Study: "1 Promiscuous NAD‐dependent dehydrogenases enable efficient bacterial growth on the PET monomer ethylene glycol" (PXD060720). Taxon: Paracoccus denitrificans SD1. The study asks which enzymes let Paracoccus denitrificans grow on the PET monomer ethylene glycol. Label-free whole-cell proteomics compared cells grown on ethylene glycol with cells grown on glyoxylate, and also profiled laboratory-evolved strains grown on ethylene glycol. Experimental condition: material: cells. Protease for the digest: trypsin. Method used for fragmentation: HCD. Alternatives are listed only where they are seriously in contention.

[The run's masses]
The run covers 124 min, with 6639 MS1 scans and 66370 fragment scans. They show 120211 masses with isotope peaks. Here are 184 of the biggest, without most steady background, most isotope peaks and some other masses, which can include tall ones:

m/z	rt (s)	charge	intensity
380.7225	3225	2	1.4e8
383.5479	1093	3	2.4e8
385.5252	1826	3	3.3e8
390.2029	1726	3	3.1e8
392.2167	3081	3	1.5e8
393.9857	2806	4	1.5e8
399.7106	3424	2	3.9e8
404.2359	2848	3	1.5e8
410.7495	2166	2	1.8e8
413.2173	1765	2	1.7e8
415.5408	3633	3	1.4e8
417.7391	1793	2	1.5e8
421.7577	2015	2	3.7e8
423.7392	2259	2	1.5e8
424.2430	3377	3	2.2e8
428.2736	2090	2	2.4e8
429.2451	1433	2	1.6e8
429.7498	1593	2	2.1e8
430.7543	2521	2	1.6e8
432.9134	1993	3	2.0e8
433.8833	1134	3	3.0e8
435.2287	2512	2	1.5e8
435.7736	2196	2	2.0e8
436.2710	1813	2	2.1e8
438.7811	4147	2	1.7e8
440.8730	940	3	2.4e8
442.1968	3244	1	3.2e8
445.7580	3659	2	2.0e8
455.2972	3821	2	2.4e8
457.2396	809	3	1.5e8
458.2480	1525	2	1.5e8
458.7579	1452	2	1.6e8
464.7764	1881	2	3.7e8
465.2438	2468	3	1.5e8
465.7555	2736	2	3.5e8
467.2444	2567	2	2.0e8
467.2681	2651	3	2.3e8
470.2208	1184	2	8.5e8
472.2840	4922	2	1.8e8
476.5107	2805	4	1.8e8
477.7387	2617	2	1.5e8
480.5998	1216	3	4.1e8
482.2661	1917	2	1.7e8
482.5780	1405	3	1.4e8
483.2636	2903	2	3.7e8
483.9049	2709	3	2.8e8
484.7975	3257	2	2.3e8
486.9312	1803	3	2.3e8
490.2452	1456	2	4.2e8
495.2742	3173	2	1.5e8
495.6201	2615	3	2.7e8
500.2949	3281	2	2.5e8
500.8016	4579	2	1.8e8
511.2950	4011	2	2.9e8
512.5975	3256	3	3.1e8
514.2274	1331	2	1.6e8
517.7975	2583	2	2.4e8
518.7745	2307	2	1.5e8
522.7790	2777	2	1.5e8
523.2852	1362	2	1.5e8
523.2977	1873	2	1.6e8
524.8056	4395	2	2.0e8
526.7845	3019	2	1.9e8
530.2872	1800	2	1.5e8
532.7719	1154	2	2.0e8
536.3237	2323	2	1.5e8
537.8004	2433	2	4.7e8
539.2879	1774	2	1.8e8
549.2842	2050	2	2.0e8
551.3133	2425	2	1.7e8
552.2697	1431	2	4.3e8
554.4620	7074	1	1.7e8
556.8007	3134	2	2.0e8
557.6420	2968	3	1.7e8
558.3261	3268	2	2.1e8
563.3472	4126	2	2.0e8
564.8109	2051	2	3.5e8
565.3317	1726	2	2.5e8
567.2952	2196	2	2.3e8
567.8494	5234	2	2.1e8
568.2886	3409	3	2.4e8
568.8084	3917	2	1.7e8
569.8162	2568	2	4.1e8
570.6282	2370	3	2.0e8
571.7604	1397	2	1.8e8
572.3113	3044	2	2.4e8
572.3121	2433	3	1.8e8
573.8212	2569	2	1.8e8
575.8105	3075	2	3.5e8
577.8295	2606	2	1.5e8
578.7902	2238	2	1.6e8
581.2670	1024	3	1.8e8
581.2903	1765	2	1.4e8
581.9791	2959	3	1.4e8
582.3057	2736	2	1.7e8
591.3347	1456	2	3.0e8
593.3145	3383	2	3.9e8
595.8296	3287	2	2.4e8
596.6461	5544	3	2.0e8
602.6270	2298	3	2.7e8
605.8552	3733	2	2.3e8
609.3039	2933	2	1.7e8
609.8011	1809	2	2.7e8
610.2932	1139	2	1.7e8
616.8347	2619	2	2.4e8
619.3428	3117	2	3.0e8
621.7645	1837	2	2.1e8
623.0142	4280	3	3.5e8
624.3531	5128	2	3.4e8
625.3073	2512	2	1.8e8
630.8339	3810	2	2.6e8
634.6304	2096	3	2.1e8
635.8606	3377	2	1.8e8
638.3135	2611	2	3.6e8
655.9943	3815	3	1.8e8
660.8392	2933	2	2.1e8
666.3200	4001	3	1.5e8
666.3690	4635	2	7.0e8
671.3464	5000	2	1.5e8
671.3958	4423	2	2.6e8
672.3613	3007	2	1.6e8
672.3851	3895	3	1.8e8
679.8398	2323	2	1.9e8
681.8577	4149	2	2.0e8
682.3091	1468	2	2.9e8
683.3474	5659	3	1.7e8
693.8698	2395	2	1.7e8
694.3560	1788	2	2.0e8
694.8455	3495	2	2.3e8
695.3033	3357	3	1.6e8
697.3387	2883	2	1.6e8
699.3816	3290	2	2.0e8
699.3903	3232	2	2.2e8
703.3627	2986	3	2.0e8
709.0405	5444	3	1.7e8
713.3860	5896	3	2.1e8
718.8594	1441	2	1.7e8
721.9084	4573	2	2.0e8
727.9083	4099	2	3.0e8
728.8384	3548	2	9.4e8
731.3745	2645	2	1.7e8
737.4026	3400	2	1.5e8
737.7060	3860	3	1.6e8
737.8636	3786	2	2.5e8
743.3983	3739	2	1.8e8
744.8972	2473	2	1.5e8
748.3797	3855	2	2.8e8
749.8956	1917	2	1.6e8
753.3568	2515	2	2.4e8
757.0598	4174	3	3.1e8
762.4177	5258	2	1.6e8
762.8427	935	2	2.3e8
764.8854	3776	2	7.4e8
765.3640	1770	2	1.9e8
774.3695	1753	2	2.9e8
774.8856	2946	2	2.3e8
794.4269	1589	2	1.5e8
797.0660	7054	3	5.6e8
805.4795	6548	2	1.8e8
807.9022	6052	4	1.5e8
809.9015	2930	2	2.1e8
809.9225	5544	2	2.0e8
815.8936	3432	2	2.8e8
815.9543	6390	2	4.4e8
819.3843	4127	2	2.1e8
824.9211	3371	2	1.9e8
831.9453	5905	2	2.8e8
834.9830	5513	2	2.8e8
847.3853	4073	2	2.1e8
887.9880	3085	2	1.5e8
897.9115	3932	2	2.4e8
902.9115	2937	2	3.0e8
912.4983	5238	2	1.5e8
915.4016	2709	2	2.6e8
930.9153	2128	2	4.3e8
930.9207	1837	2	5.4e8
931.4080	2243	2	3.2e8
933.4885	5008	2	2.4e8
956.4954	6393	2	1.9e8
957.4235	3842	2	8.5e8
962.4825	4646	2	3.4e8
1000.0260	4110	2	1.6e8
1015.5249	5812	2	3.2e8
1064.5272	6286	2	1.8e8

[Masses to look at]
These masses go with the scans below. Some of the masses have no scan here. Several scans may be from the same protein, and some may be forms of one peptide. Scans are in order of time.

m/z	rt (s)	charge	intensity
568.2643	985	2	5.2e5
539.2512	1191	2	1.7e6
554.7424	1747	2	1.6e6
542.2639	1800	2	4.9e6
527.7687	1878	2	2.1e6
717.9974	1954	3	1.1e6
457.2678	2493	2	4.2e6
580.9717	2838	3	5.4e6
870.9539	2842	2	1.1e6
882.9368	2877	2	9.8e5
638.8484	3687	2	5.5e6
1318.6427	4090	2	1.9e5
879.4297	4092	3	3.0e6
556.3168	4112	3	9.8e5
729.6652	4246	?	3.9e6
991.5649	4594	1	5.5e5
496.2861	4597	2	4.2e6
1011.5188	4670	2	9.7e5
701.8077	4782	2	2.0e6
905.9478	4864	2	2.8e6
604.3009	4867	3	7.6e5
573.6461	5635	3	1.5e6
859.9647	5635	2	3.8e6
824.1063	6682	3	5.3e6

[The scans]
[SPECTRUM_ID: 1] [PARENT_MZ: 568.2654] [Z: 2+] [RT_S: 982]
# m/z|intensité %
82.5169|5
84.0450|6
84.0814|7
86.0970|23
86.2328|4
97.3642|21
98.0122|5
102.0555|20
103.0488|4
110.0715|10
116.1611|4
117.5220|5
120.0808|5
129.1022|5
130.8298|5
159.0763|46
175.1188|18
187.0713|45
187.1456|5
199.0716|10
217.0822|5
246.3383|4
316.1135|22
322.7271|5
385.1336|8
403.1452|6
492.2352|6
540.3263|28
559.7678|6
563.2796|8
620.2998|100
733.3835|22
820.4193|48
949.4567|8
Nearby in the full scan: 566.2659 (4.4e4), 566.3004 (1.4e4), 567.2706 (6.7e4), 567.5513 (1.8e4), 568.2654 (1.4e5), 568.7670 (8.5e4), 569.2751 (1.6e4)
Suggested sequence: DAESLGAETSR (high)
Protein: ABC transporter permease (Pden_2317, A1B4G4)
Peaks accounted for: 175.1188: y_1, 563.2796: y_5, 620.2998: y_6, 733.3835: y_7, 820.4193: y_8, 949.4567: y_9, 187.0713: b_2, 316.1135: b_3, 403.1452: b_4, 385.1336: b_4-H2O, 159.0763: a_2, 199.0716: internal ES-H2O, 217.0822: internal ES, 84.0450: immonium E-H2O, 86.0970: immonium L/I, 102.0555: immonium E

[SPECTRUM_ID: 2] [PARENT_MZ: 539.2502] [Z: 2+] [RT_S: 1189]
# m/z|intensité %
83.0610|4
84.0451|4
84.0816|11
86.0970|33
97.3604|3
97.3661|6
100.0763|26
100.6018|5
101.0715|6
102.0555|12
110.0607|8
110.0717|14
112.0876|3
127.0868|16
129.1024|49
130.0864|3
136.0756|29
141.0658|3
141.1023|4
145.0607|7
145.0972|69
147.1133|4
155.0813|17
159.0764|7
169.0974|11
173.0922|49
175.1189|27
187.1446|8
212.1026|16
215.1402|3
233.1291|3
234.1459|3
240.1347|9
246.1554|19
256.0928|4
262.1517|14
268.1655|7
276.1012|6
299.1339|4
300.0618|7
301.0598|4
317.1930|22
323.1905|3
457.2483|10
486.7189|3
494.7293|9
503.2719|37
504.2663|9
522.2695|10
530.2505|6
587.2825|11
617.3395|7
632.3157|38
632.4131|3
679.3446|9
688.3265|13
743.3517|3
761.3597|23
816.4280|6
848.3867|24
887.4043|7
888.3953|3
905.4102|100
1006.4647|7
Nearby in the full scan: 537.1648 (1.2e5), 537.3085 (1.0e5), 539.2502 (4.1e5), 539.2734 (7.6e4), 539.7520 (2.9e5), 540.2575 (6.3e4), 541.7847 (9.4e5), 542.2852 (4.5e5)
Suggested sequence: ATGSEEWAAR (high)
Protein: 3-methylmercaptopropionyl-CoA dehydrogenase (Pden_0434, A1AZ54)
Peaks accounted for: 175.1189: y_1, 246.1554: y_2, 317.1930: y_3, 503.2719: y_4, 632.3157: y_5, 761.3597: y_6, 848.3867: y_7, 905.4102: y_8, 1006.4647: y_9, 173.0922: b_2, 743.3517: y_6-H2O, 887.4043: y_8-H2O, 494.7293: y_9-H2O++, 155.0813: b_2-H2O, 212.1026: b_3-H2O, 299.1339: b_4-H2O, 145.0972: a_2, 530.2505: precursor-H2O++, 141.0658: internal TG-H2O, 145.0607: internal GS, 159.0764: internal TG, 84.0451: immonium E-H2O, 102.0555: immonium E, 112.0876: immonium R-NH3

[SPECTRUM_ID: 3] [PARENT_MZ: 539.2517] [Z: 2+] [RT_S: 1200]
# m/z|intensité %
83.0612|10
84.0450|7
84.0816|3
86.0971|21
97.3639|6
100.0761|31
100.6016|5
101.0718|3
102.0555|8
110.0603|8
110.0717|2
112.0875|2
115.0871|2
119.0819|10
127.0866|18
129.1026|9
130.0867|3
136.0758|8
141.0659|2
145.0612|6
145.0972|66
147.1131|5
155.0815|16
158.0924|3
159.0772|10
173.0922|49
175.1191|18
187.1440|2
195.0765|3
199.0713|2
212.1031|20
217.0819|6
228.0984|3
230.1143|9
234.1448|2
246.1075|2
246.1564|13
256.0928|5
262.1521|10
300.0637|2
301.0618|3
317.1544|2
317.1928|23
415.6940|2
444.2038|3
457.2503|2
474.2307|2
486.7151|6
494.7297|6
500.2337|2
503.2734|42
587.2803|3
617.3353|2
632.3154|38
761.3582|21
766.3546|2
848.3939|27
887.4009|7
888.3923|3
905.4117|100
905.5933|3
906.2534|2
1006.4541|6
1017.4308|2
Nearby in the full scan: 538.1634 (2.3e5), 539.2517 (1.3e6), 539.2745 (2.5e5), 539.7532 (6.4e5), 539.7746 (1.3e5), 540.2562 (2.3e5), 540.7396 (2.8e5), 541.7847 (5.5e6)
Same precursor as scan 2 and at about the same time. The peaks in common include that scan's y_2, y_3, y_4, y_5, y_6, y_7, y_8 and y_9.
Suggested sequence: ATGSEEWAAR (high)
Protein: 3-methylmercaptopropionyl-CoA dehydrogenase (Pden_0434, A1AZ54)
Peaks accounted for: 175.1191: y_1, 246.1564: y_2, 317.1928: y_3, 503.2734: y_4, 632.3154: y_5, 761.3582: y_6, 848.3939: y_7, 905.4117: y_8, 1006.4541: y_9, 173.0922: b_2, 230.1143: b_3, 158.0924: y_1-NH3, 415.6940: y_7-H2O++, 887.4009: y_8-H2O, 888.3923: y_8-NH3, 444.2038: y_8-H2O++, 494.7297: y_9-H2O++, 155.0815: b_2-H2O, 212.1031: b_3-H2O, 145.0972: a_2, 141.0659: internal TG-H2O, 145.0612: internal GS, 159.0772: internal TG, 199.0713: internal SE-H2O, 217.0819: internal SE, 228.0984: internal TGS-H2O, 246.1075: internal TGS, 84.0450: immonium E-H2O, 102.0555: immonium E, 112.0875: immonium R-NH3

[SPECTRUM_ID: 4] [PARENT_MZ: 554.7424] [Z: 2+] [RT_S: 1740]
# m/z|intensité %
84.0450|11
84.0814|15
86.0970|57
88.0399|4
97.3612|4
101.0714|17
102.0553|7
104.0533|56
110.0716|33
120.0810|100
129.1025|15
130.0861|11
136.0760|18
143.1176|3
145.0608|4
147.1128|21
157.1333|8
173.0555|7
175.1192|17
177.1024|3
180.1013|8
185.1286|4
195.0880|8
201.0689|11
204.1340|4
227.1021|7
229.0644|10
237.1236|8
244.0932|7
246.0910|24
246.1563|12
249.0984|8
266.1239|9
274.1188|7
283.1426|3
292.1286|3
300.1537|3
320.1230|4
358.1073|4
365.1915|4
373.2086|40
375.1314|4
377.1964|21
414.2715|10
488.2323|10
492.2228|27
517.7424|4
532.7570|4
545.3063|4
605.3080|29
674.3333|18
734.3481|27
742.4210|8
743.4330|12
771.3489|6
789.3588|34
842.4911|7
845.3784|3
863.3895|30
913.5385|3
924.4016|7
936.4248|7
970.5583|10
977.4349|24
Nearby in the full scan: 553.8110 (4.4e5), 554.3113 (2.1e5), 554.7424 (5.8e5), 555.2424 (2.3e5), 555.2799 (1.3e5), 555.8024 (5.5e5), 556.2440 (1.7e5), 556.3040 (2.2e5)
Suggested sequence: MNEEIDAMR (high)
Protein: ABC transporter permease (Pden_2317, A1B4G4)
Peaks accounted for: 175.1192: y_1, 377.1964: y_3, 492.2228: y_4, 605.3080: y_5, 734.3481: y_6, 863.3895: y_7, 977.4349: y_8, 246.0910: b_2, 375.1314: b_3, 845.3784: y_7-H2O, 229.0644: b_2-NH3, 358.1073: b_3-NH3, 300.1537: internal IDA, 84.0450: immonium E-H2O, 86.0970: immonium L/I, 88.0399: immonium D, 102.0553: immonium E, 104.0533: immonium M

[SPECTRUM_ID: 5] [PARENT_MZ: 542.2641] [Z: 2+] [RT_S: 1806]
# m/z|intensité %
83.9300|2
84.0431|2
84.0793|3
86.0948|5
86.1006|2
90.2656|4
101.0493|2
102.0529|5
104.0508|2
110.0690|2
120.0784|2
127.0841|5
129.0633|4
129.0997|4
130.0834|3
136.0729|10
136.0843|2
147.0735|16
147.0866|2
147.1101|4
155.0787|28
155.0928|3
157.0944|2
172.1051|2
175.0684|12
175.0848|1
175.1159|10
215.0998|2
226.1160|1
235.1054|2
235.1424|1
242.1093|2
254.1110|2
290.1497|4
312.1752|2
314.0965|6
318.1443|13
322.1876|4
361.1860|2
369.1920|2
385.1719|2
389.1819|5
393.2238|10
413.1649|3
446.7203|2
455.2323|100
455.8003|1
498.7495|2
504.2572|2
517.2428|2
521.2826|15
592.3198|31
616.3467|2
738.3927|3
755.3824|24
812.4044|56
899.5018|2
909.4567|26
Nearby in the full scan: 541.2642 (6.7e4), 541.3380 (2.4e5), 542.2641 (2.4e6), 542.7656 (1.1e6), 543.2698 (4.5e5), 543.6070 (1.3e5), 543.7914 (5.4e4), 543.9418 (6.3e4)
Suggested sequence: SSPGYAQAFR (high)
Protein: 3-methylmercaptopropionyl-CoA dehydrogenase (Pden_0434, A1AZ54)
Peaks accounted for: 175.1159: y_1, 322.1876: y_2, 393.2238: y_3, 521.2826: y_4, 592.3198: y_5, 755.3824: y_6, 812.4044: y_7, 909.4567: y_8, 455.2323: y_8++, 498.7495: y_9++, 175.0684: b_2, 504.2572: y_4-NH3, 446.7203: y_8-NH3++, 254.1110: b_3-H2O, 235.1054: internal YA, 318.1443: internal PGY, 389.1819: internal PGYA, 517.2428: internal PGYAQ, 84.0431: immonium Q-NH3, 120.0784: immonium F

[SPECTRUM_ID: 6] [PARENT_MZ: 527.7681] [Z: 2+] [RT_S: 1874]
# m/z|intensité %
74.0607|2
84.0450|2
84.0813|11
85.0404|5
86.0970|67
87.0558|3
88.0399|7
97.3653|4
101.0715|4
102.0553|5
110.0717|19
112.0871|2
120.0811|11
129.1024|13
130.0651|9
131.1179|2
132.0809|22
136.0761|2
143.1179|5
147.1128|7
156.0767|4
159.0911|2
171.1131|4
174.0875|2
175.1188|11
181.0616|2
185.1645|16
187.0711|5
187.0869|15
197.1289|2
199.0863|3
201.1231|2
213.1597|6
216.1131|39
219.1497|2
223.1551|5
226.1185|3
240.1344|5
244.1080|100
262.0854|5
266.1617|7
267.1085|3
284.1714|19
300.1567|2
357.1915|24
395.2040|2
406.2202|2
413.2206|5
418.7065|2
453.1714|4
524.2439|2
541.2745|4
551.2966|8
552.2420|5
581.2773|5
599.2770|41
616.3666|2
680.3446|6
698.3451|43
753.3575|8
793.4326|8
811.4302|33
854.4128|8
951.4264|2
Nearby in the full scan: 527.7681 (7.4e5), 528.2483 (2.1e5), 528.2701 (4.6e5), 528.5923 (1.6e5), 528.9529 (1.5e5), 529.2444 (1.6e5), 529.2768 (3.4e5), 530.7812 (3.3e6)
Suggested sequence: GWLVGEEHK (high)
Protein: 3-methylmercaptopropionyl-CoA dehydrogenase (Pden_0434, A1AZ54)
Peaks accounted for: 147.1128: y_1, 284.1714: y_2, 599.2770: y_5, 698.3451: y_6, 811.4302: y_7, 406.2202: y_7++, 244.1080: b_2, 357.1915: b_3, 129.1024: y_1-H2O, 266.1617: y_2-H2O, 395.2040: y_3-H2O, 524.2439: y_4-H2O, 753.3575: b_7-H2O, 216.1131: a_2, 185.1645: internal LV-CO, 187.0711: internal GE, 213.1597: internal LV, 267.1085: internal EH, 453.1714: internal GEEH, 84.0450: immonium E-H2O, 84.0813: immonium K-NH3, 86.0970: immonium L/I, 102.0553: immonium E, 110.0717: immonium H, 159.0911: immonium W

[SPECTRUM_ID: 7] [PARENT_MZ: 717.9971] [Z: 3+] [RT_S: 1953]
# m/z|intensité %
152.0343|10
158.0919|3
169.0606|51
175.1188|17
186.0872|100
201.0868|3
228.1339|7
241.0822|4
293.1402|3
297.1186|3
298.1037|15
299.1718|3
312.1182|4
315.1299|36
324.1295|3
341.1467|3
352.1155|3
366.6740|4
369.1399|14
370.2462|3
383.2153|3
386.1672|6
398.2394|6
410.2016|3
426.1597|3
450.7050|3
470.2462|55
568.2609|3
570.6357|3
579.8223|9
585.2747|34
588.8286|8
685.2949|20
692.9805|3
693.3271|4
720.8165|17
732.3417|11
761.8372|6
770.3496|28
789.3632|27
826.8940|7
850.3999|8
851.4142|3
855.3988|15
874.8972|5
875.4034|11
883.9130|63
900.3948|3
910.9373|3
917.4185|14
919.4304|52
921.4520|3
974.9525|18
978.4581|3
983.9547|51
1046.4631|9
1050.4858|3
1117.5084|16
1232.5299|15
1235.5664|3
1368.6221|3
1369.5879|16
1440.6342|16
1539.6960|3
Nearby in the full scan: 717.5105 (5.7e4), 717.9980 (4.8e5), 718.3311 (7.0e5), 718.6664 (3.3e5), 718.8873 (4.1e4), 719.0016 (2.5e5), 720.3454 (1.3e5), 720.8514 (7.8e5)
Suggested sequence: unassigned

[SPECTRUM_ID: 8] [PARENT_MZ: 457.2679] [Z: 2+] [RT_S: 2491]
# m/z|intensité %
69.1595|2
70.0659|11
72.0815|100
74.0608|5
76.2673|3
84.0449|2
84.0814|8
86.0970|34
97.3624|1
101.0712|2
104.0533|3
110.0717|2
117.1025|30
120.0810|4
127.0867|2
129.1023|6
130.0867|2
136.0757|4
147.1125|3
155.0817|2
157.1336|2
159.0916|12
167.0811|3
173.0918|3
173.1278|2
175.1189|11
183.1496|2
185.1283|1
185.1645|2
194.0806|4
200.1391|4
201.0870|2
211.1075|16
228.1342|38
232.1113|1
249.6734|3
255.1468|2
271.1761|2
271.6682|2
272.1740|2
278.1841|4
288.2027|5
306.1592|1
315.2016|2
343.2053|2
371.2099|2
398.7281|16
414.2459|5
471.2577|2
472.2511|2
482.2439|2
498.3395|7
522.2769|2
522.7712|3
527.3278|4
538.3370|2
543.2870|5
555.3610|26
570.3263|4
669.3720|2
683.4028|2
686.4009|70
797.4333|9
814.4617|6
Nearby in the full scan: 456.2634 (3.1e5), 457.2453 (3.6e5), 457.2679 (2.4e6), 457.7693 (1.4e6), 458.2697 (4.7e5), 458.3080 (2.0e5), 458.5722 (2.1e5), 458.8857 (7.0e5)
Suggested sequence: VQMGPIIR (high)
Protein: 3-methylmercaptopropionyl-CoA dehydrogenase (Pden_0434, A1AZ54)
Peaks accounted for: 175.1189: y_1, 288.2027: y_2, 498.3395: y_4, 249.6734: y_4++, 555.3610: y_5, 278.1841: y_5++, 686.4009: y_6, 814.4617: y_7, 228.1342: b_2, 271.1761: y_2-NH3, 538.3370: y_5-NH3, 669.3720: y_6-NH3, 797.4333: y_7-NH3, 211.1075: b_2-NH3, 200.1391: a_2, 127.0867: internal GP-CO, 155.0817: internal GP, 70.0659: immonium P, 72.0815: immonium V, 84.0449: immonium Q-NH3, 86.0970: immonium L/I, 101.0712: immonium Q, 104.0533: immonium M

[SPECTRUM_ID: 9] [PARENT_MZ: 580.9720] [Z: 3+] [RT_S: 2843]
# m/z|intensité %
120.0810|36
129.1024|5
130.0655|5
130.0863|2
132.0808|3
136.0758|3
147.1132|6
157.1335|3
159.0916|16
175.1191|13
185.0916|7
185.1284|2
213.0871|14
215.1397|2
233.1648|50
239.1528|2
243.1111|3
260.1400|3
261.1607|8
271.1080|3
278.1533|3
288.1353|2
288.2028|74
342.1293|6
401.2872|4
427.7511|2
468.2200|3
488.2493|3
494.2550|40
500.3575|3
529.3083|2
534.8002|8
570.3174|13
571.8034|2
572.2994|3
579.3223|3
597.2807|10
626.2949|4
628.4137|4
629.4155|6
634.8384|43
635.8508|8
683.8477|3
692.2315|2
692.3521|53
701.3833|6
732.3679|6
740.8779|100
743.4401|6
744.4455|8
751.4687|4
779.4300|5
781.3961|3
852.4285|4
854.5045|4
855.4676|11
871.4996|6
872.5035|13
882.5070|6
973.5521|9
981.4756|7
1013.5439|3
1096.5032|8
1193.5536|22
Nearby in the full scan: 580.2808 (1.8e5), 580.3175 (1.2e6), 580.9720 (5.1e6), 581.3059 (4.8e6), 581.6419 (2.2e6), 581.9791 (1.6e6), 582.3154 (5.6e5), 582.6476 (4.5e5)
Suggested sequence: FIPDEAGRPGIANDLR (high)
Protein: 3-methylmercaptopropionyl-CoA dehydrogenase (Pden_0434, A1AZ54)
Peaks accounted for: 175.1191: y_1, 288.2028: y_2, 855.4676: y_8, 534.8002: y_10++, 570.3174: y_11++, 634.8384: y_12++, 692.3521: y_13++, 740.8779: y_14++, 494.2550: y_14+++, 261.1607: b_2, 732.3679: y_14-NH3++, 233.1648: a_2, 157.1335: internal IA-CO, 185.0916: internal PD-CO, 185.1284: internal IA, 213.0871: internal PD, 342.1293: internal PDE, 120.0810: immonium F

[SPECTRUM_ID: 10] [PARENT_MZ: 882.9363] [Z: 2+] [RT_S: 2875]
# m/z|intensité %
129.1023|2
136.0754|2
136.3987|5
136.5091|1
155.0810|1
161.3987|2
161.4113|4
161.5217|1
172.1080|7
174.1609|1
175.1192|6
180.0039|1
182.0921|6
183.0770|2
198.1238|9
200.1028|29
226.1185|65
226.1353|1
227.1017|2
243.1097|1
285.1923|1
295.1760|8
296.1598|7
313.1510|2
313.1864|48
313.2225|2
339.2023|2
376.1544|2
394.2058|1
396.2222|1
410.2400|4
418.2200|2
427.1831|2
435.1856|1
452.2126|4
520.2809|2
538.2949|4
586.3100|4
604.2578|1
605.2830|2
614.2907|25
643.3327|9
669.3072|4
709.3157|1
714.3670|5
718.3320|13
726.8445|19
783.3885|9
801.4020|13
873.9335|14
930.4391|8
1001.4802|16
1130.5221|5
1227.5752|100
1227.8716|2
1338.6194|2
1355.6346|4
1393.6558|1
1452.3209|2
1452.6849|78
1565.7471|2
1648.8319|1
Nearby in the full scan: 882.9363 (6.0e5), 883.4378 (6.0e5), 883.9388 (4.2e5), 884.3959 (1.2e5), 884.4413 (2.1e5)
Suggested sequence: QALPQPEAESAGPAGWR (high)
Protein: ABC transporter permease (Pden_2317, A1B4G4)
Peaks accounted for: 175.1192: y_1, 418.2200: y_3, 586.3100: y_5, 643.3327: y_6, 714.3670: y_7, 801.4020: y_8, 930.4391: y_9, 1001.4802: y_10, 1130.5221: y_11, 1227.5752: y_12, 614.2907: y_12++, 1355.6346: y_13, 1452.6849: y_14, 726.8445: y_14++, 783.3885: y_15++, 200.1028: b_2, 313.1864: b_3, 410.2400: b_4, 538.2949: b_5, 605.2830: y_12-H2O++, 718.3320: y_14-NH3++, 182.0921: b_2-H2O, 183.0770: b_2-NH3, 295.1760: b_3-H2O, 296.1598: b_3-NH3, 172.1080: a_2, 285.1923: a_3, 873.9335: precursor-H2O++, 155.0810: internal GP, 198.1238: internal PQ-CO, 226.1185: internal PQ, 227.1017: internal PE, 313.1510: internal SAGP, 339.2023: internal LPQ, 427.1831: internal PEAE, 452.2126: internal PQPE

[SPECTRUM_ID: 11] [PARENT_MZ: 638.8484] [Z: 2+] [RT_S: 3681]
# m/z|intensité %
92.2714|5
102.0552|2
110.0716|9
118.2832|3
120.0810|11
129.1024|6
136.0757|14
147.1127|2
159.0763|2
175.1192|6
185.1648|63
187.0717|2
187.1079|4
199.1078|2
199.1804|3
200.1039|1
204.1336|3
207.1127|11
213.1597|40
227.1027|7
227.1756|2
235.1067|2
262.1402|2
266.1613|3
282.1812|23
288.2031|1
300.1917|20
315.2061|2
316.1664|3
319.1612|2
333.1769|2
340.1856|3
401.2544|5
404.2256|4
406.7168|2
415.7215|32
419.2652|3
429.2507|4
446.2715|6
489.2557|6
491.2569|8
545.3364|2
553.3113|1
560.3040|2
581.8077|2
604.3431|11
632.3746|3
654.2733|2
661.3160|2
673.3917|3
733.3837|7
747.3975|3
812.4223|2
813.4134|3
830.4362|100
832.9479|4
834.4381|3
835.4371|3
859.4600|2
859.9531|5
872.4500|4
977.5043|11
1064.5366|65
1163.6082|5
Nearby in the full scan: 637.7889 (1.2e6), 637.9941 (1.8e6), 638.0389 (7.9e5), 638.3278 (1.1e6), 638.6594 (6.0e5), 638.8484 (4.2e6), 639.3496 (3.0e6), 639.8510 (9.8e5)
Suggested sequence: IVSFPELSGTAR (high)
Protein: 3-methylmercaptopropionyl-CoA dehydrogenase (Pden_0434, A1AZ54)
Peaks accounted for: 175.1192: y_1, 404.2256: y_4, 491.2569: y_5, 604.3431: y_6, 733.3837: y_7, 830.4362: y_8, 415.7215: y_8++, 977.5043: y_9, 489.2557: y_9++, 1064.5366: y_10, 1163.6082: y_11, 213.1597: b_2, 300.1917: b_3, 812.4223: y_8-H2O, 813.4134: y_8-NH3, 406.7168: y_8-H2O++, 282.1812: b_3-H2O, 429.2507: b_4-H2O, 185.1648: a_2, 159.0763: internal GT, 187.1079: internal VS, 199.1078: internal PE-CO, 207.1127: internal SF-CO, 227.1027: internal PE, 235.1067: internal SF, 340.1856: internal PEL, 102.0552: immonium E, 120.0810: immonium F

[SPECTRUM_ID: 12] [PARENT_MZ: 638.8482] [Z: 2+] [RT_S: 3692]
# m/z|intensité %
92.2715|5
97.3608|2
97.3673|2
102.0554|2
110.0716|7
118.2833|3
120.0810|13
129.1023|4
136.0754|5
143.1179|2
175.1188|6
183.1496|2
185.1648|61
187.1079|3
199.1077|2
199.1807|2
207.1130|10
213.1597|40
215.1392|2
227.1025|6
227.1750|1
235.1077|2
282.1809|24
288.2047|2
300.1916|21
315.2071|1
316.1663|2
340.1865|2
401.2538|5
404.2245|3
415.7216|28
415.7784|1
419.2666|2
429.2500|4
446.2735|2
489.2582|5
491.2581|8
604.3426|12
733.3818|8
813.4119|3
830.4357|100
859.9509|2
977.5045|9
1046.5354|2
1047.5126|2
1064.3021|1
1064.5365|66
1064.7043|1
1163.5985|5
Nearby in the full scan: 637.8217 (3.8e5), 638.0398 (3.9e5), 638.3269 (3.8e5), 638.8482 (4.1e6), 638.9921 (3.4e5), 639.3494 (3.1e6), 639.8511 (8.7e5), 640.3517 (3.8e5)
The same precursor as scan 11 and at about the same time. The peaks in common include scan 11's y_6, y_7, y_8, y_8++, y_9, y_9++, y_10 and y_11.
Suggested sequence: IVSFPELSGTAR (high)
Protein: 3-methylmercaptopropionyl-CoA dehydrogenase (Pden_0434, A1AZ54)
Peaks accounted for: 175.1188: y_1, 404.2245: y_4, 491.2581: y_5, 604.3426: y_6, 733.3818: y_7, 830.4357: y_8, 415.7216: y_8++, 977.5045: y_9, 489.2582: y_9++, 1064.5365: y_10, 1163.5985: y_11, 213.1597: b_2, 300.1916: b_3, 813.4119: y_8-NH3, 1046.5354: y_10-H2O, 1047.5126: y_10-NH3, 282.1809: b_3-H2O, 429.2500: b_4-H2O, 185.1648: a_2, 187.1079: internal VS, 199.1077: internal PE-CO, 207.1130: internal SF-CO, 227.1025: internal PE, 235.1077: internal SF, 340.1865: internal PEL, 102.0554: immonium E, 120.0810: immonium F

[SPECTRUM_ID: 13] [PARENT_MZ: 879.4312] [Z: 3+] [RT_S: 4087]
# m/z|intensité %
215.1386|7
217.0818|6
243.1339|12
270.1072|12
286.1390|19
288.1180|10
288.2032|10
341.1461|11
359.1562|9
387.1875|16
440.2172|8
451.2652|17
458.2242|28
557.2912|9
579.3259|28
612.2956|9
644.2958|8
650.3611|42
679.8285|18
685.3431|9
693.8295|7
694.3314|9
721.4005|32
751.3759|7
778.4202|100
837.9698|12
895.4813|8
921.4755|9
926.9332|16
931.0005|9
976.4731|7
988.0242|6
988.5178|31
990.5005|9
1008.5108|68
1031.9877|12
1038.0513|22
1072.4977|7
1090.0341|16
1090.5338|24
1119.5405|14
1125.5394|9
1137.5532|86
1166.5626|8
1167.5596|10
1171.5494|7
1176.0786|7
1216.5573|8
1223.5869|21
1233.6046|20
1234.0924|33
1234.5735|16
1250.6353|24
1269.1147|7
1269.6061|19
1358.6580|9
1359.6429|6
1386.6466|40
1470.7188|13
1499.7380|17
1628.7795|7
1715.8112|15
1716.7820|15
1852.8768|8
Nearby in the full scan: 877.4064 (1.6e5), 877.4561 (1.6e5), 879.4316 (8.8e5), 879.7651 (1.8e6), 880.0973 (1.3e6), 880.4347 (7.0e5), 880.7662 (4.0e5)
Suggested sequence: VADTAVQVHGGMGYIEETGAAQYLR (high)
Protein: 3-methylmercaptopropionyl-CoA dehydrogenase (Pden_0434, A1AZ54)
Peaks accounted for: 288.2032: y_2, 451.2652: y_3, 579.3259: y_4, 650.3611: y_5, 721.4005: y_6, 778.4202: y_7, 1008.5108: y_9, 1137.5532: y_10, 1250.6353: y_11, 1470.7188: y_13, 1715.8112: y_16, 1852.8768: y_17, 926.9332: y_17++, 976.4731: y_18++, 1090.0341: y_20++, 1125.5394: y_21++, 1176.0786: y_22++, 1233.6046: y_23++, 1269.1147: y_24++, 286.1390: b_3, 387.1875: b_4, 458.2242: b_5, 557.2912: b_6, 685.3431: b_7, 921.4755: b_9, 1166.5626: b_12, 1223.5869: b_13, 612.2956: b_13++, 1386.6466: b_14, 693.8295: b_14++, 1499.7380: b_15, 1628.7795: b_16, 990.5005: y_9-H2O, 1119.5405: y_10-H2O, 1031.9877: y_19-NH3++, 1167.5596: y_22-NH3++, 440.2172: b_5-H2O, 1358.6580: a_14, 215.1386: internal IE-CO, 217.0818: internal DT, 243.1339: internal IE, 270.1072: internal ADT-H2O, 288.1180: internal ADT, 359.1562: internal ADTA, 694.3314: b_14++ iso1, 1090.5338: y_20++ iso1, 1269.6061: y_24++ iso1

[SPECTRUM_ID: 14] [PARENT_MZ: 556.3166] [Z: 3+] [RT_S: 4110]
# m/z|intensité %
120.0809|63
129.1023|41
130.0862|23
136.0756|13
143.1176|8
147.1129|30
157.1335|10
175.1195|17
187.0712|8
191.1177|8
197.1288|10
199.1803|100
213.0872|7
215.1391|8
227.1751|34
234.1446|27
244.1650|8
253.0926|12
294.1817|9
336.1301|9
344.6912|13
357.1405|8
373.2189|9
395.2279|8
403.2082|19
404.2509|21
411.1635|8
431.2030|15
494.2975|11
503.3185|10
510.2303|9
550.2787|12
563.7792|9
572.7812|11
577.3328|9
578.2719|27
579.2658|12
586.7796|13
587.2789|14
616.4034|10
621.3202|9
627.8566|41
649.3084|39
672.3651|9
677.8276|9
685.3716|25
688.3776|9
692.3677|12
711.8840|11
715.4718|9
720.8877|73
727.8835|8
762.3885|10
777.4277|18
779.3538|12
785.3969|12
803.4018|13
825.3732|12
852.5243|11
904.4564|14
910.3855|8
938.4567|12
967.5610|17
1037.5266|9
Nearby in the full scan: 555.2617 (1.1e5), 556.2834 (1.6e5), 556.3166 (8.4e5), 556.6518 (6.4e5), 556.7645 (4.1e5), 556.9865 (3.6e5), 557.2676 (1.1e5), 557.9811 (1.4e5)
Suggested sequence: LLADTSVDHVIVGLSK (high)
Protein: ABC transporter permease (Pden_2317, A1B4G4)
Peaks accounted for: 147.1129: y_1, 234.1446: y_2, 404.2509: y_4, 503.3185: y_5, 616.4034: y_6, 715.4718: y_7, 852.5243: y_8, 967.5610: y_9, 577.3328: y_11++, 627.8566: y_12++, 685.3716: y_13++, 720.8877: y_14++, 777.4277: y_15++, 227.1751: b_2, 129.1023: y_1-H2O, 130.0862: y_1-NH3, 711.8840: y_14-H2O++, 395.2279: b_4-H2O, 199.1803: a_2, 187.0712: internal AD, 253.0926: internal DH

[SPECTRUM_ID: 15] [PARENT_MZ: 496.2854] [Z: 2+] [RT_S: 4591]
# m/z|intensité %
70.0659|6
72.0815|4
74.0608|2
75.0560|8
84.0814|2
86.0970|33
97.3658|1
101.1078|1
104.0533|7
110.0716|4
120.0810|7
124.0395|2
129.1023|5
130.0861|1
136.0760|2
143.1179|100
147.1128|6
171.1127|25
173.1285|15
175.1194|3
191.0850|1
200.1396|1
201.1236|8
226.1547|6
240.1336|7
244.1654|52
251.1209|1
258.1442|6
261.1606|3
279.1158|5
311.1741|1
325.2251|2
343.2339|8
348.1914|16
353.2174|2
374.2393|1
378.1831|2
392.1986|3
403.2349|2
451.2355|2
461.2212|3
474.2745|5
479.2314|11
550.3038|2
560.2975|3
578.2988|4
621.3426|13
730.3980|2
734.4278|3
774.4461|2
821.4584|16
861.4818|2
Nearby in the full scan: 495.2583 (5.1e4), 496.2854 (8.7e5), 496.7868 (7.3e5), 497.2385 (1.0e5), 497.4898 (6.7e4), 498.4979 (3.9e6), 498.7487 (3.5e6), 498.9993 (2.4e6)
Suggested sequence: GISLFMVPK (high)
Protein: 3-methylmercaptopropionyl-CoA dehydrogenase (Pden_0434, A1AZ54)
Peaks accounted for: 147.1128: y_1, 244.1654: y_2, 343.2339: y_3, 474.2745: y_4, 621.3426: y_5, 311.1741: y_5++, 734.4278: y_6, 821.4584: y_7, 171.1127: b_2, 258.1442: b_3, 129.1023: y_1-H2O, 130.0861: y_1-NH3, 226.1547: y_2-H2O, 325.2251: y_3-H2O, 240.1336: b_3-H2O, 353.2174: b_4-H2O, 730.3980: b_7-H2O, 143.1179: a_2, 173.1285: internal IS-CO, 201.1236: internal IS, 251.1209: internal FM-CO, 261.1606: internal LF, 279.1158: internal FM, 348.1914: internal SLF, 378.1831: internal FMV, 392.1986: internal LFM, 479.2314: internal SLFM, 70.0659: immonium P, 72.0815: immonium V, 84.0814: immonium K-NH3, 86.0970: immonium L/I, 101.1078: immonium K, 104.0533: immonium M, 120.0810: immonium F

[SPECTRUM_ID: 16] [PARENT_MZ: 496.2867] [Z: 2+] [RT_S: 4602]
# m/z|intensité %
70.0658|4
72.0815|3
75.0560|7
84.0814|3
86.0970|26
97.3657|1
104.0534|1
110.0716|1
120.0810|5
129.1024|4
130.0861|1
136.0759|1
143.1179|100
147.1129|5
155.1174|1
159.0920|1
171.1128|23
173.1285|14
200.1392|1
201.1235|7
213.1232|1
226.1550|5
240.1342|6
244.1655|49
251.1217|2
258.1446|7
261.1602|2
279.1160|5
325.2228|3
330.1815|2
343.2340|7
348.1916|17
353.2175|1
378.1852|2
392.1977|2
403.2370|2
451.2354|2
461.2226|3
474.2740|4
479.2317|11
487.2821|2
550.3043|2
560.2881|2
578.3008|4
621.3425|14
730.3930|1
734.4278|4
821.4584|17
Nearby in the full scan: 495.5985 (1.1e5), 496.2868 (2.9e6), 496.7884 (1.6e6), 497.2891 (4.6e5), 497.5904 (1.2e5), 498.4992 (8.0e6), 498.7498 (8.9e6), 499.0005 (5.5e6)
Same precursor as scan 15 and at about the same time. Recurring here: scan 15's b_3, y_1, y_2, y_3, y_4, y_5, y_6 and y_7.
Suggested sequence: GISLFMVPK (high)
Protein: 3-methylmercaptopropionyl-CoA dehydrogenase (Pden_0434, A1AZ54)
Peaks accounted for: 147.1129: y_1, 244.1655: y_2, 343.2340: y_3, 474.2740: y_4, 621.3425: y_5, 734.4278: y_6, 821.4584: y_7, 171.1128: b_2, 258.1446: b_3, 129.1024: y_1-H2O, 130.0861: y_1-NH3, 226.1550: y_2-H2O, 325.2228: y_3-H2O, 240.1342: b_3-H2O, 353.2175: b_4-H2O, 730.3930: b_7-H2O, 143.1179: a_2, 487.2821: precursor-H2O++, 173.1285: internal IS-CO, 201.1235: internal IS, 251.1217: internal FM-CO, 261.1602: internal LF, 279.1160: internal FM, 330.1815: internal SLF-H2O, 348.1916: internal SLF, 378.1852: internal FMV, 392.1977: internal LFM, 479.2317: internal SLFM, 70.0658: immonium P, 72.0815: immonium V, 84.0814: immonium K-NH3, 86.0970: immonium L/I, 104.0534: immonium M, 120.0810: immonium F

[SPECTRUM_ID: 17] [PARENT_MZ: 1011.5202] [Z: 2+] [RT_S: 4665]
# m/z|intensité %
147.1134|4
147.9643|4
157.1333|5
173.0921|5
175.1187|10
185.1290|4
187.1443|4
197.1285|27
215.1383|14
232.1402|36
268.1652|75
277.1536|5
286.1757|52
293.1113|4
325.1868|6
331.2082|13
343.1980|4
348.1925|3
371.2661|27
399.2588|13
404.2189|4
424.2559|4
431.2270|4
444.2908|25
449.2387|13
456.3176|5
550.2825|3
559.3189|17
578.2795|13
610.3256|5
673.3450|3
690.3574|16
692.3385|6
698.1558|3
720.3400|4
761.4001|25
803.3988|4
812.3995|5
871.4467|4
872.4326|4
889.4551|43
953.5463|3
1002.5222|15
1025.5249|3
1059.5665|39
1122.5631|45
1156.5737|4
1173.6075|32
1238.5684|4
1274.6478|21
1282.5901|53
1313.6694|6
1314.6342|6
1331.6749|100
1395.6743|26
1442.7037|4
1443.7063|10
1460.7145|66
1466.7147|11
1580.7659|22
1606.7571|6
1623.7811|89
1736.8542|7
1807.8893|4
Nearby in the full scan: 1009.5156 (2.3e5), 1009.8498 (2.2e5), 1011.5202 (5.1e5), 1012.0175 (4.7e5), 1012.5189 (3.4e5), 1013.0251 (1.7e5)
Suggested sequence: ITAIYEGTNGIQAMDLVGR (high)
Protein: 3-methylmercaptopropionyl-CoA dehydrogenase (Pden_0434, A1AZ54)
Peaks accounted for: 175.1187: y_1, 232.1402: y_2, 331.2082: y_3, 444.2908: y_4, 559.3189: y_5, 690.3574: y_6, 761.4001: y_7, 889.4551: y_8, 1002.5222: y_9, 1059.5665: y_10, 1173.6075: y_11, 1274.6478: y_12, 1331.6749: y_13, 1460.7145: y_14, 1623.7811: y_15, 812.3995: y_15++, 1736.8542: y_16, 1807.8893: y_17, 215.1383: b_2, 286.1757: b_3, 399.2588: b_4, 871.4467: y_8-H2O, 872.4326: y_8-NH3, 1156.5737: y_11-NH3, 1313.6694: y_13-H2O, 1314.6342: y_13-NH3, 1442.7037: y_14-H2O, 1443.7063: y_14-NH3, 1606.7571: y_15-NH3, 803.3988: y_15-H2O++, 197.1285: b_2-H2O, 268.1652: b_3-H2O, 673.3450: b_6-H2O, 187.1443: a_2, 371.2661: a_4, 157.1333: internal AI-CO, 173.0921: internal TA, 185.1290: internal AI, 277.1536: internal IY, 293.1113: internal YE, 348.1925: internal AIY, 449.2387: internal TAIY

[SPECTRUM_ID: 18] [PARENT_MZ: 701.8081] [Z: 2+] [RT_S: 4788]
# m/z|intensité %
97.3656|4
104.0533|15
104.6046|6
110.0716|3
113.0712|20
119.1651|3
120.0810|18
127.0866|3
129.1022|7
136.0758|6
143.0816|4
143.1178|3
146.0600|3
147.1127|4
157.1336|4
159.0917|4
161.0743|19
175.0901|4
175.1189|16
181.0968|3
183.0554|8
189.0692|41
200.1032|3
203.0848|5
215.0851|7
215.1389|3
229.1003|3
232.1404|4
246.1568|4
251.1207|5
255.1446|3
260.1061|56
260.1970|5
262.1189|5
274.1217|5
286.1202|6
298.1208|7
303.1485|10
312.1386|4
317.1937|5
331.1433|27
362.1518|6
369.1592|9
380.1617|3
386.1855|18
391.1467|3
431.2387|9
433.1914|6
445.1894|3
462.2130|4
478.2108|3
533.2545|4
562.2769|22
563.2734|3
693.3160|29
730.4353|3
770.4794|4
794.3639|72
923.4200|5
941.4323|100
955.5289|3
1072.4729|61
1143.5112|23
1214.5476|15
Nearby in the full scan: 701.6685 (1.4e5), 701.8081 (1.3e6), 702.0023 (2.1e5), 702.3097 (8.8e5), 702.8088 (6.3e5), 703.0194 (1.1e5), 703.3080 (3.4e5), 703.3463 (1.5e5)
Suggested sequence: GMAAMFTMMNAAR (high)
Protein: 3-methylmercaptopropionyl-CoA dehydrogenase (Pden_0434, A1AZ54)
Peaks accounted for: 175.1189: y_1, 246.1568: y_2, 317.1937: y_3, 431.2387: y_4, 562.2769: y_5, 693.3160: y_6, 794.3639: y_7, 941.4323: y_8, 1072.4729: y_9, 1143.5112: y_10, 1214.5476: y_11, 189.0692: b_2, 260.1061: b_3, 331.1433: b_4, 923.4200: y_8-H2O, 462.2130: y_8-H2O++, 161.0743: a_2, 303.1485: a_4, 143.0816: internal AA, 175.0901: internal MA-CO, 203.0848: internal MA, 274.1217: internal MAA, 362.1518: internal MFT-H2O, 380.1617: internal MFT, 104.0533: immonium M, 120.0810: immonium F

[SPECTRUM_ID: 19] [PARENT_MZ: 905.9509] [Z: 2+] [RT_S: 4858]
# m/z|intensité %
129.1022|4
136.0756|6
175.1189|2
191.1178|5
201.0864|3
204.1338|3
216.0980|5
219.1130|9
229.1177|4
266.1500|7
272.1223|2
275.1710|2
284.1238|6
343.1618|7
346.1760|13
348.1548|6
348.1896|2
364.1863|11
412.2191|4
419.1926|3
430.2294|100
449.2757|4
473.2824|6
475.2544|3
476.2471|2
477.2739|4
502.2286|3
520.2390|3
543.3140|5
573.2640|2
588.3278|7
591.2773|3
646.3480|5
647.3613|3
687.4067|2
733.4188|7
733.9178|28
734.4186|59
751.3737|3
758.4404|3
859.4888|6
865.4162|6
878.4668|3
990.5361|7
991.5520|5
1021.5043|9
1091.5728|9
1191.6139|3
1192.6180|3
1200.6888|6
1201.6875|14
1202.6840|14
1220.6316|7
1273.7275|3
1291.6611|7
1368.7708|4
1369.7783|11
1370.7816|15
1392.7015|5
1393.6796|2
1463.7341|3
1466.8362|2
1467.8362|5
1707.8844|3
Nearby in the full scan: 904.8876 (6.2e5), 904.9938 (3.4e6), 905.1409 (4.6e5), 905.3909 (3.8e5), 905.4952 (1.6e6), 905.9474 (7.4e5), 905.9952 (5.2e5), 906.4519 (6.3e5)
Suggested sequence: FAEATAETMTAVLAEAGK (high)
Protein: 3-methylmercaptopropionyl-CoA dehydrogenase (Pden_0434, A1AZ54)
Peaks accounted for: 204.1338: y_2, 275.1710: y_3, 475.2544: y_5, 588.3278: y_6, 687.4067: y_7, 758.4404: y_8, 859.4888: y_9, 990.5361: y_10, 1091.5728: y_11, 1220.6316: y_12, 1291.6611: y_13, 1392.7015: y_14, 1463.7341: y_15, 219.1130: b_2, 348.1548: b_3, 419.1926: b_4, 520.2390: b_5, 591.2773: b_6, 129.1022: y_1-H2O, 502.2286: b_5-H2O, 573.2640: b_6-H2O, 191.1178: a_2

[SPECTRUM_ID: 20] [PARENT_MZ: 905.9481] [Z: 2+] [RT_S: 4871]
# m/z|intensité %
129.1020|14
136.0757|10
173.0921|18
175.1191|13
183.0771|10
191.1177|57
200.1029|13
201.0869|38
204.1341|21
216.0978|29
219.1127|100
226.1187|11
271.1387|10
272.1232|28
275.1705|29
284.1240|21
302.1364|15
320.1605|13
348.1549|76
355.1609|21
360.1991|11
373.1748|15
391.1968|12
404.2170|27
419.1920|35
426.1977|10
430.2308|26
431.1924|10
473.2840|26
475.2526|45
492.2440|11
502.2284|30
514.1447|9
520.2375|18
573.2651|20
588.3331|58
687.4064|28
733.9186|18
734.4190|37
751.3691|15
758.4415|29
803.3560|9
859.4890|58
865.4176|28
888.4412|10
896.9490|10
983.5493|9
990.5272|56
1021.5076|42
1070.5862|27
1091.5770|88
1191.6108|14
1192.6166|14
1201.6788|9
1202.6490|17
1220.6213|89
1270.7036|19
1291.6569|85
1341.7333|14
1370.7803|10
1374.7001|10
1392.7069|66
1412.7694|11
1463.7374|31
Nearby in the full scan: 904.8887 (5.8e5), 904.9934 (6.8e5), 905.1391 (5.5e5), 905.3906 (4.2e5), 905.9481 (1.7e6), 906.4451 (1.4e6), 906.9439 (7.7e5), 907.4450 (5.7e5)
The same precursor as scan 19 and at about the same time. Shared peaks include scan 19's y_8, y_9, y_10, y_11, y_12, y_13, y_14 and y_15.
Suggested sequence: FAEATAETMTAVLAEAGK (high)
Protein: 3-methylmercaptopropionyl-CoA dehydrogenase (Pden_0434, A1AZ54)
Peaks accounted for: 204.1341: y_2, 275.1705: y_3, 404.2170: y_4, 475.2526: y_5, 588.3331: y_6, 687.4064: y_7, 758.4415: y_8, 859.4890: y_9, 990.5272: y_10, 1091.5770: y_11, 1220.6213: y_12, 1291.6569: y_13, 1392.7069: y_14, 1463.7374: y_15, 219.1127: b_2, 348.1549: b_3, 419.1920: b_4, 520.2375: b_5, 129.1020: y_1-H2O, 1374.7001: y_14-H2O, 502.2284: b_5-H2O, 573.2651: b_6-H2O, 803.3560: b_8-H2O, 191.1177: a_2, 320.1605: a_3, 391.1968: a_4, 492.2440: a_5, 896.9490: precursor-H2O++, 173.0921: internal AT, 183.0771: internal AE-H2O, 201.0869: internal AE, 272.1232: internal AEA, 284.1240: internal EAT-H2O, 302.1364: internal EAT, 373.1748: internal AEAT

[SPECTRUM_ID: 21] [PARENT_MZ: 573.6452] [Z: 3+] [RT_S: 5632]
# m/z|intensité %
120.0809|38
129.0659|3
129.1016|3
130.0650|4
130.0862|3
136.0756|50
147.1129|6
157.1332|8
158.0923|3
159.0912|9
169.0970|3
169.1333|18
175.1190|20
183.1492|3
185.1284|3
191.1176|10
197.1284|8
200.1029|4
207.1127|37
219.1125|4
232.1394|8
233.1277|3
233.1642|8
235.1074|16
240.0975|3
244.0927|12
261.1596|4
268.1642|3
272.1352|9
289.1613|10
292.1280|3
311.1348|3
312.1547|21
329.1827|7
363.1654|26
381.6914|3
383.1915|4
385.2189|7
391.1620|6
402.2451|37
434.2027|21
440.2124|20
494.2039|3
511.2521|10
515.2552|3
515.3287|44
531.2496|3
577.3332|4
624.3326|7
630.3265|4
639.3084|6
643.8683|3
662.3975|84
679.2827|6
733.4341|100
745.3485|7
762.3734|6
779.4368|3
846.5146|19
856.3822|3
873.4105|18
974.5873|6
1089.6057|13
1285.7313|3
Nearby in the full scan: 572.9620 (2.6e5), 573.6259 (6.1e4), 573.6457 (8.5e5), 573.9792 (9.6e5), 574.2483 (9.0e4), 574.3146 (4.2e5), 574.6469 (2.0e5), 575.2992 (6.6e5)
Suggested sequence: AYQAPVDQIAFILNR (high)
Protein: 3-methylmercaptopropionyl-CoA dehydrogenase (Pden_0434, A1AZ54)
Peaks accounted for: 175.1190: y_1, 289.1613: y_2, 402.2451: y_3, 515.3287: y_4, 662.3975: y_5, 733.4341: y_6, 846.5146: y_7, 974.5873: y_8, 1089.6057: y_9, 1285.7313: y_11, 235.1074: b_2, 363.1654: b_3, 434.2027: b_4, 531.2496: b_5, 630.3265: b_6, 745.3485: b_7, 873.4105: b_8, 158.0923: y_1-NH3, 272.1352: y_2-NH3, 385.2189: y_3-NH3, 856.3822: b_8-NH3, 207.1127: a_2, 157.1332: internal IA-CO, 169.0970: internal AP, 169.1333: internal PV-CO, 185.1284: internal IA, 191.1176: internal AF-CO, 197.1284: internal PV, 200.1029: internal QA, 219.1125: internal AF, 233.1642: internal FI-CO, 244.0927: internal DQ, 261.1596: internal FI, 268.1642: internal APV, 292.1280: internal YQ, 312.1547: internal PVD, 383.1915: internal APVD, 440.2124: internal PVDQ, 624.3326: internal PVDQIA, 120.0809: immonium F, 136.0756: immonium Y

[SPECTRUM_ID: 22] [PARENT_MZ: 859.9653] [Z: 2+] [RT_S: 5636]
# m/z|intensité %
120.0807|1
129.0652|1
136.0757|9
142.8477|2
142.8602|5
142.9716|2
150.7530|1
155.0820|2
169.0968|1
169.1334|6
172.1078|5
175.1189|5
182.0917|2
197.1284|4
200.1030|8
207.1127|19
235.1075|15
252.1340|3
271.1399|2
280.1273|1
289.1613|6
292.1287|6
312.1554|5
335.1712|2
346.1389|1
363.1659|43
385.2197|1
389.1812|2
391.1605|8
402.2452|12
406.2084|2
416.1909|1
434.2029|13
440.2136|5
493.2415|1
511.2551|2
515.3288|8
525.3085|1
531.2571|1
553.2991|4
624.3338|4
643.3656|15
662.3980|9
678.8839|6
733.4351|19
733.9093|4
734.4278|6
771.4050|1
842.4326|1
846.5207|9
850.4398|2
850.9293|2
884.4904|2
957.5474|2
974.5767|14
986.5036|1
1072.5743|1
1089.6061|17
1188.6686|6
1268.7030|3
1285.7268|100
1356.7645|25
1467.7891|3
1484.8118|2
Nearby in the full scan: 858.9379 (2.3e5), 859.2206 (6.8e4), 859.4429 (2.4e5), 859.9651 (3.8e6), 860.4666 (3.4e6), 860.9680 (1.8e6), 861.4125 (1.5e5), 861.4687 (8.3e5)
Same neutral mass as scan 21, at another charge and at about the same time. Recurring here: that scan's y_3, y_4, y_5, y_6, y_7, y_8, y_9 and y_11.
Suggested sequence: AYQAPVDQIAFILNR (high)
Protein: 3-methylmercaptopropionyl-CoA dehydrogenase (Pden_0434, A1AZ54)
Peaks accounted for: 175.1189: y_1, 289.1613: y_2, 402.2452: y_3, 515.3288: y_4, 662.3980: y_5, 733.4351: y_6, 846.5207: y_7, 974.5767: y_8, 1089.6061: y_9, 1188.6686: y_10, 1285.7268: y_11, 643.3656: y_11++, 1356.7645: y_12, 678.8839: y_12++, 1484.8118: y_13, 235.1075: b_2, 363.1659: b_3, 434.2029: b_4, 531.2571: b_5, 385.2197: y_3-NH3, 957.5474: y_8-NH3, 1072.5743: y_9-NH3, 1268.7030: y_11-NH3, 1467.7891: y_13-NH3, 733.9093: y_13-H2O++, 346.1389: b_3-NH3, 416.1909: b_4-H2O, 207.1127: a_2, 335.1712: a_3, 406.2084: a_4, 169.0968: internal AP, 169.1334: internal PV-CO, 172.1078: internal QA-CO, 197.1284: internal PV, 200.1030: internal QA, 292.1287: internal YQ, 312.1554: internal PVD, 440.2136: internal PVDQ, 553.2991: internal PVDQI, 624.3338: internal PVDQIA, 120.0807: immonium F, 136.0757: immonium Y

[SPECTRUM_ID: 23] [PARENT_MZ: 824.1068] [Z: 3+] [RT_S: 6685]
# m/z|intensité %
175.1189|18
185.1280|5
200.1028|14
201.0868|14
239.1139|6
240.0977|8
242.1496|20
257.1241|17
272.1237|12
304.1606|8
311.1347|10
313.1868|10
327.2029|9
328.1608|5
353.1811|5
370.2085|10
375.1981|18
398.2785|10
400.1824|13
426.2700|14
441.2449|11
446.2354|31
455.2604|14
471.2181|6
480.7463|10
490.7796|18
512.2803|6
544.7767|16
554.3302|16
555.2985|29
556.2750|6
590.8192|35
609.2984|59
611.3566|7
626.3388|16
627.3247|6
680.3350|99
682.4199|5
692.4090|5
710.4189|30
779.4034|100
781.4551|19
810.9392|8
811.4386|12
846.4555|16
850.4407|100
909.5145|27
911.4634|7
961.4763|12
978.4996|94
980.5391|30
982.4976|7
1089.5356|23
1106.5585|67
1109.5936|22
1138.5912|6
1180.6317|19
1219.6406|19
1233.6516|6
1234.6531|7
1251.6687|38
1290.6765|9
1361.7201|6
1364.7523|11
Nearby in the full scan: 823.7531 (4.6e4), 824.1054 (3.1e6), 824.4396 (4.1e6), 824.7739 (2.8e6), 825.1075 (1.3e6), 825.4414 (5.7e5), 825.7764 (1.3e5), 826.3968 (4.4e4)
Suggested sequence: LGVGVQGVAQAEAALQQAVAYAAER (high)
Protein: 3-methylmercaptopropionyl-CoA dehydrogenase (Pden_0434, A1AZ54)
Peaks accounted for: 175.1189: y_1, 304.1606: y_2, 375.1981: y_3, 446.2354: y_4, 609.2984: y_5, 680.3350: y_6, 779.4034: y_7, 850.4407: y_8, 978.4996: y_9, 1106.5585: y_10, 1219.6406: y_11, 1290.6765: y_12, 1361.7201: y_13, 327.2029: b_4, 426.2700: b_5, 554.3302: b_6, 611.3566: b_7, 710.4189: b_8, 781.4551: b_9, 909.5145: b_10, 1109.5936: b_12, 1180.6317: b_13, 1251.6687: b_14, 1364.7523: b_15, 961.4763: y_9-NH3, 480.7463: y_9-H2O++, 1089.5356: y_10-NH3, 544.7767: y_10-H2O++, 692.4090: b_8-H2O, 1233.6516: b_14-H2O, 398.2785: a_5, 682.4199: a_8, 185.1280: internal AL, 200.1028: internal AQ, 201.0868: internal AE, 242.1496: internal LQ, 257.1241: internal QQ, 272.1237: internal AEA, 313.1868: internal ALQ, 328.1608: internal QQA, 370.2085: internal LQQ, 400.1824: internal AQAE, 441.2449: internal ALQQ, 1234.6531: b_14-H2O iso1

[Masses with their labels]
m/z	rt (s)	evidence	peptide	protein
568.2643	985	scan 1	DAESLGAETSR	ABC transporter permease (A1B4G4)
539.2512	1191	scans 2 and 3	ATGSEEWAAR	3-methylmercaptopropionyl-CoA dehydrogenase (A1AZ54)
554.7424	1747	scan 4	MNEEIDAMR	ABC transporter permease (A1B4G4)
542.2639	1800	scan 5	SSPGYAQAFR	3-methylmercaptopropionyl-CoA dehydrogenase (A1AZ54)
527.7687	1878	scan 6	GWLVGEEHK	3-methylmercaptopropionyl-CoA dehydrogenase (A1AZ54)
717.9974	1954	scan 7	unknown	-
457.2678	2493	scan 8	VQMGPIIR	3-methylmercaptopropionyl-CoA dehydrogenase (A1AZ54)
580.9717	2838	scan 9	FIPDEAGRPGIANDLR	3-methylmercaptopropionyl-CoA dehydrogenase (A1AZ54)
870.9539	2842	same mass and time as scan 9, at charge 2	FIPDEAGRPGIANDLR	3-methylmercaptopropionyl-CoA dehydrogenase (A1AZ54)
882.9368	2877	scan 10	QALPQPEAESAGPAGWR	ABC transporter permease (A1B4G4)
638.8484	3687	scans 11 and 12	IVSFPELSGTAR	3-methylmercaptopropionyl-CoA dehydrogenase (A1AZ54)
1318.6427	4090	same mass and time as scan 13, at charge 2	VADTAVQVHGGMGYIEETGAAQYLR	3-methylmercaptopropionyl-CoA dehydrogenase (A1AZ54)
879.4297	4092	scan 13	VADTAVQVHGGMGYIEETGAAQYLR	3-methylmercaptopropionyl-CoA dehydrogenase (A1AZ54)
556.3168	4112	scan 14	LLADTSVDHVIVGLSK	ABC transporter permease (A1B4G4)
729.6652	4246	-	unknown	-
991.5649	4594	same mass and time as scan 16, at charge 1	GISLFMVPK	3-methylmercaptopropionyl-CoA dehydrogenase (A1AZ54)
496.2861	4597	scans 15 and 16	GISLFMVPK	3-methylmercaptopropionyl-CoA dehydrogenase (A1AZ54)
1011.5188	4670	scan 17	ITAIYEGTNGIQAMDLVGR	3-methylmercaptopropionyl-CoA dehydrogenase (A1AZ54)
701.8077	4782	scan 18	GMAAMFTMMNAAR	3-methylmercaptopropionyl-CoA dehydrogenase (A1AZ54)
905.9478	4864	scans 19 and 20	FAEATAETMTAVLAEAGK	3-methylmercaptopropionyl-CoA dehydrogenase (A1AZ54)
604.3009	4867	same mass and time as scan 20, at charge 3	FAEATAETMTAVLAEAGK	3-methylmercaptopropionyl-CoA dehydrogenase (A1AZ54)
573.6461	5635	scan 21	AYQAPVDQIAFILNR	3-methylmercaptopropionyl-CoA dehydrogenase (A1AZ54)
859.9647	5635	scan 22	AYQAPVDQIAFILNR	3-methylmercaptopropionyl-CoA dehydrogenase (A1AZ54)
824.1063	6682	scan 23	LGVGVQGVAQAEAALQQAVAYAAER	3-methylmercaptopropionyl-CoA dehydrogenase (A1AZ54)

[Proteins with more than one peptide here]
- Scans 1, 4, 10 and 14: 4 peptides of ABC transporter permease (Pden_2317, A1B4G4). These scans cover residues 85-101, 228-236, 292-307 and 329-339 of its 364 residues.
- Scans 2, 3, 5, 6, 8, 9, 11, 12, 13, 15, 16, 17, 18, 19, 20, 21, 22 and 23: 13 peptides of 3-methylmercaptopropionyl-CoA dehydrogenase (Pden_0434, A1AZ54). These scans cover residues 2-46, 73-82, 224-248, 273-327, 361-370, 389-413 and 417-435 of its 563 residues.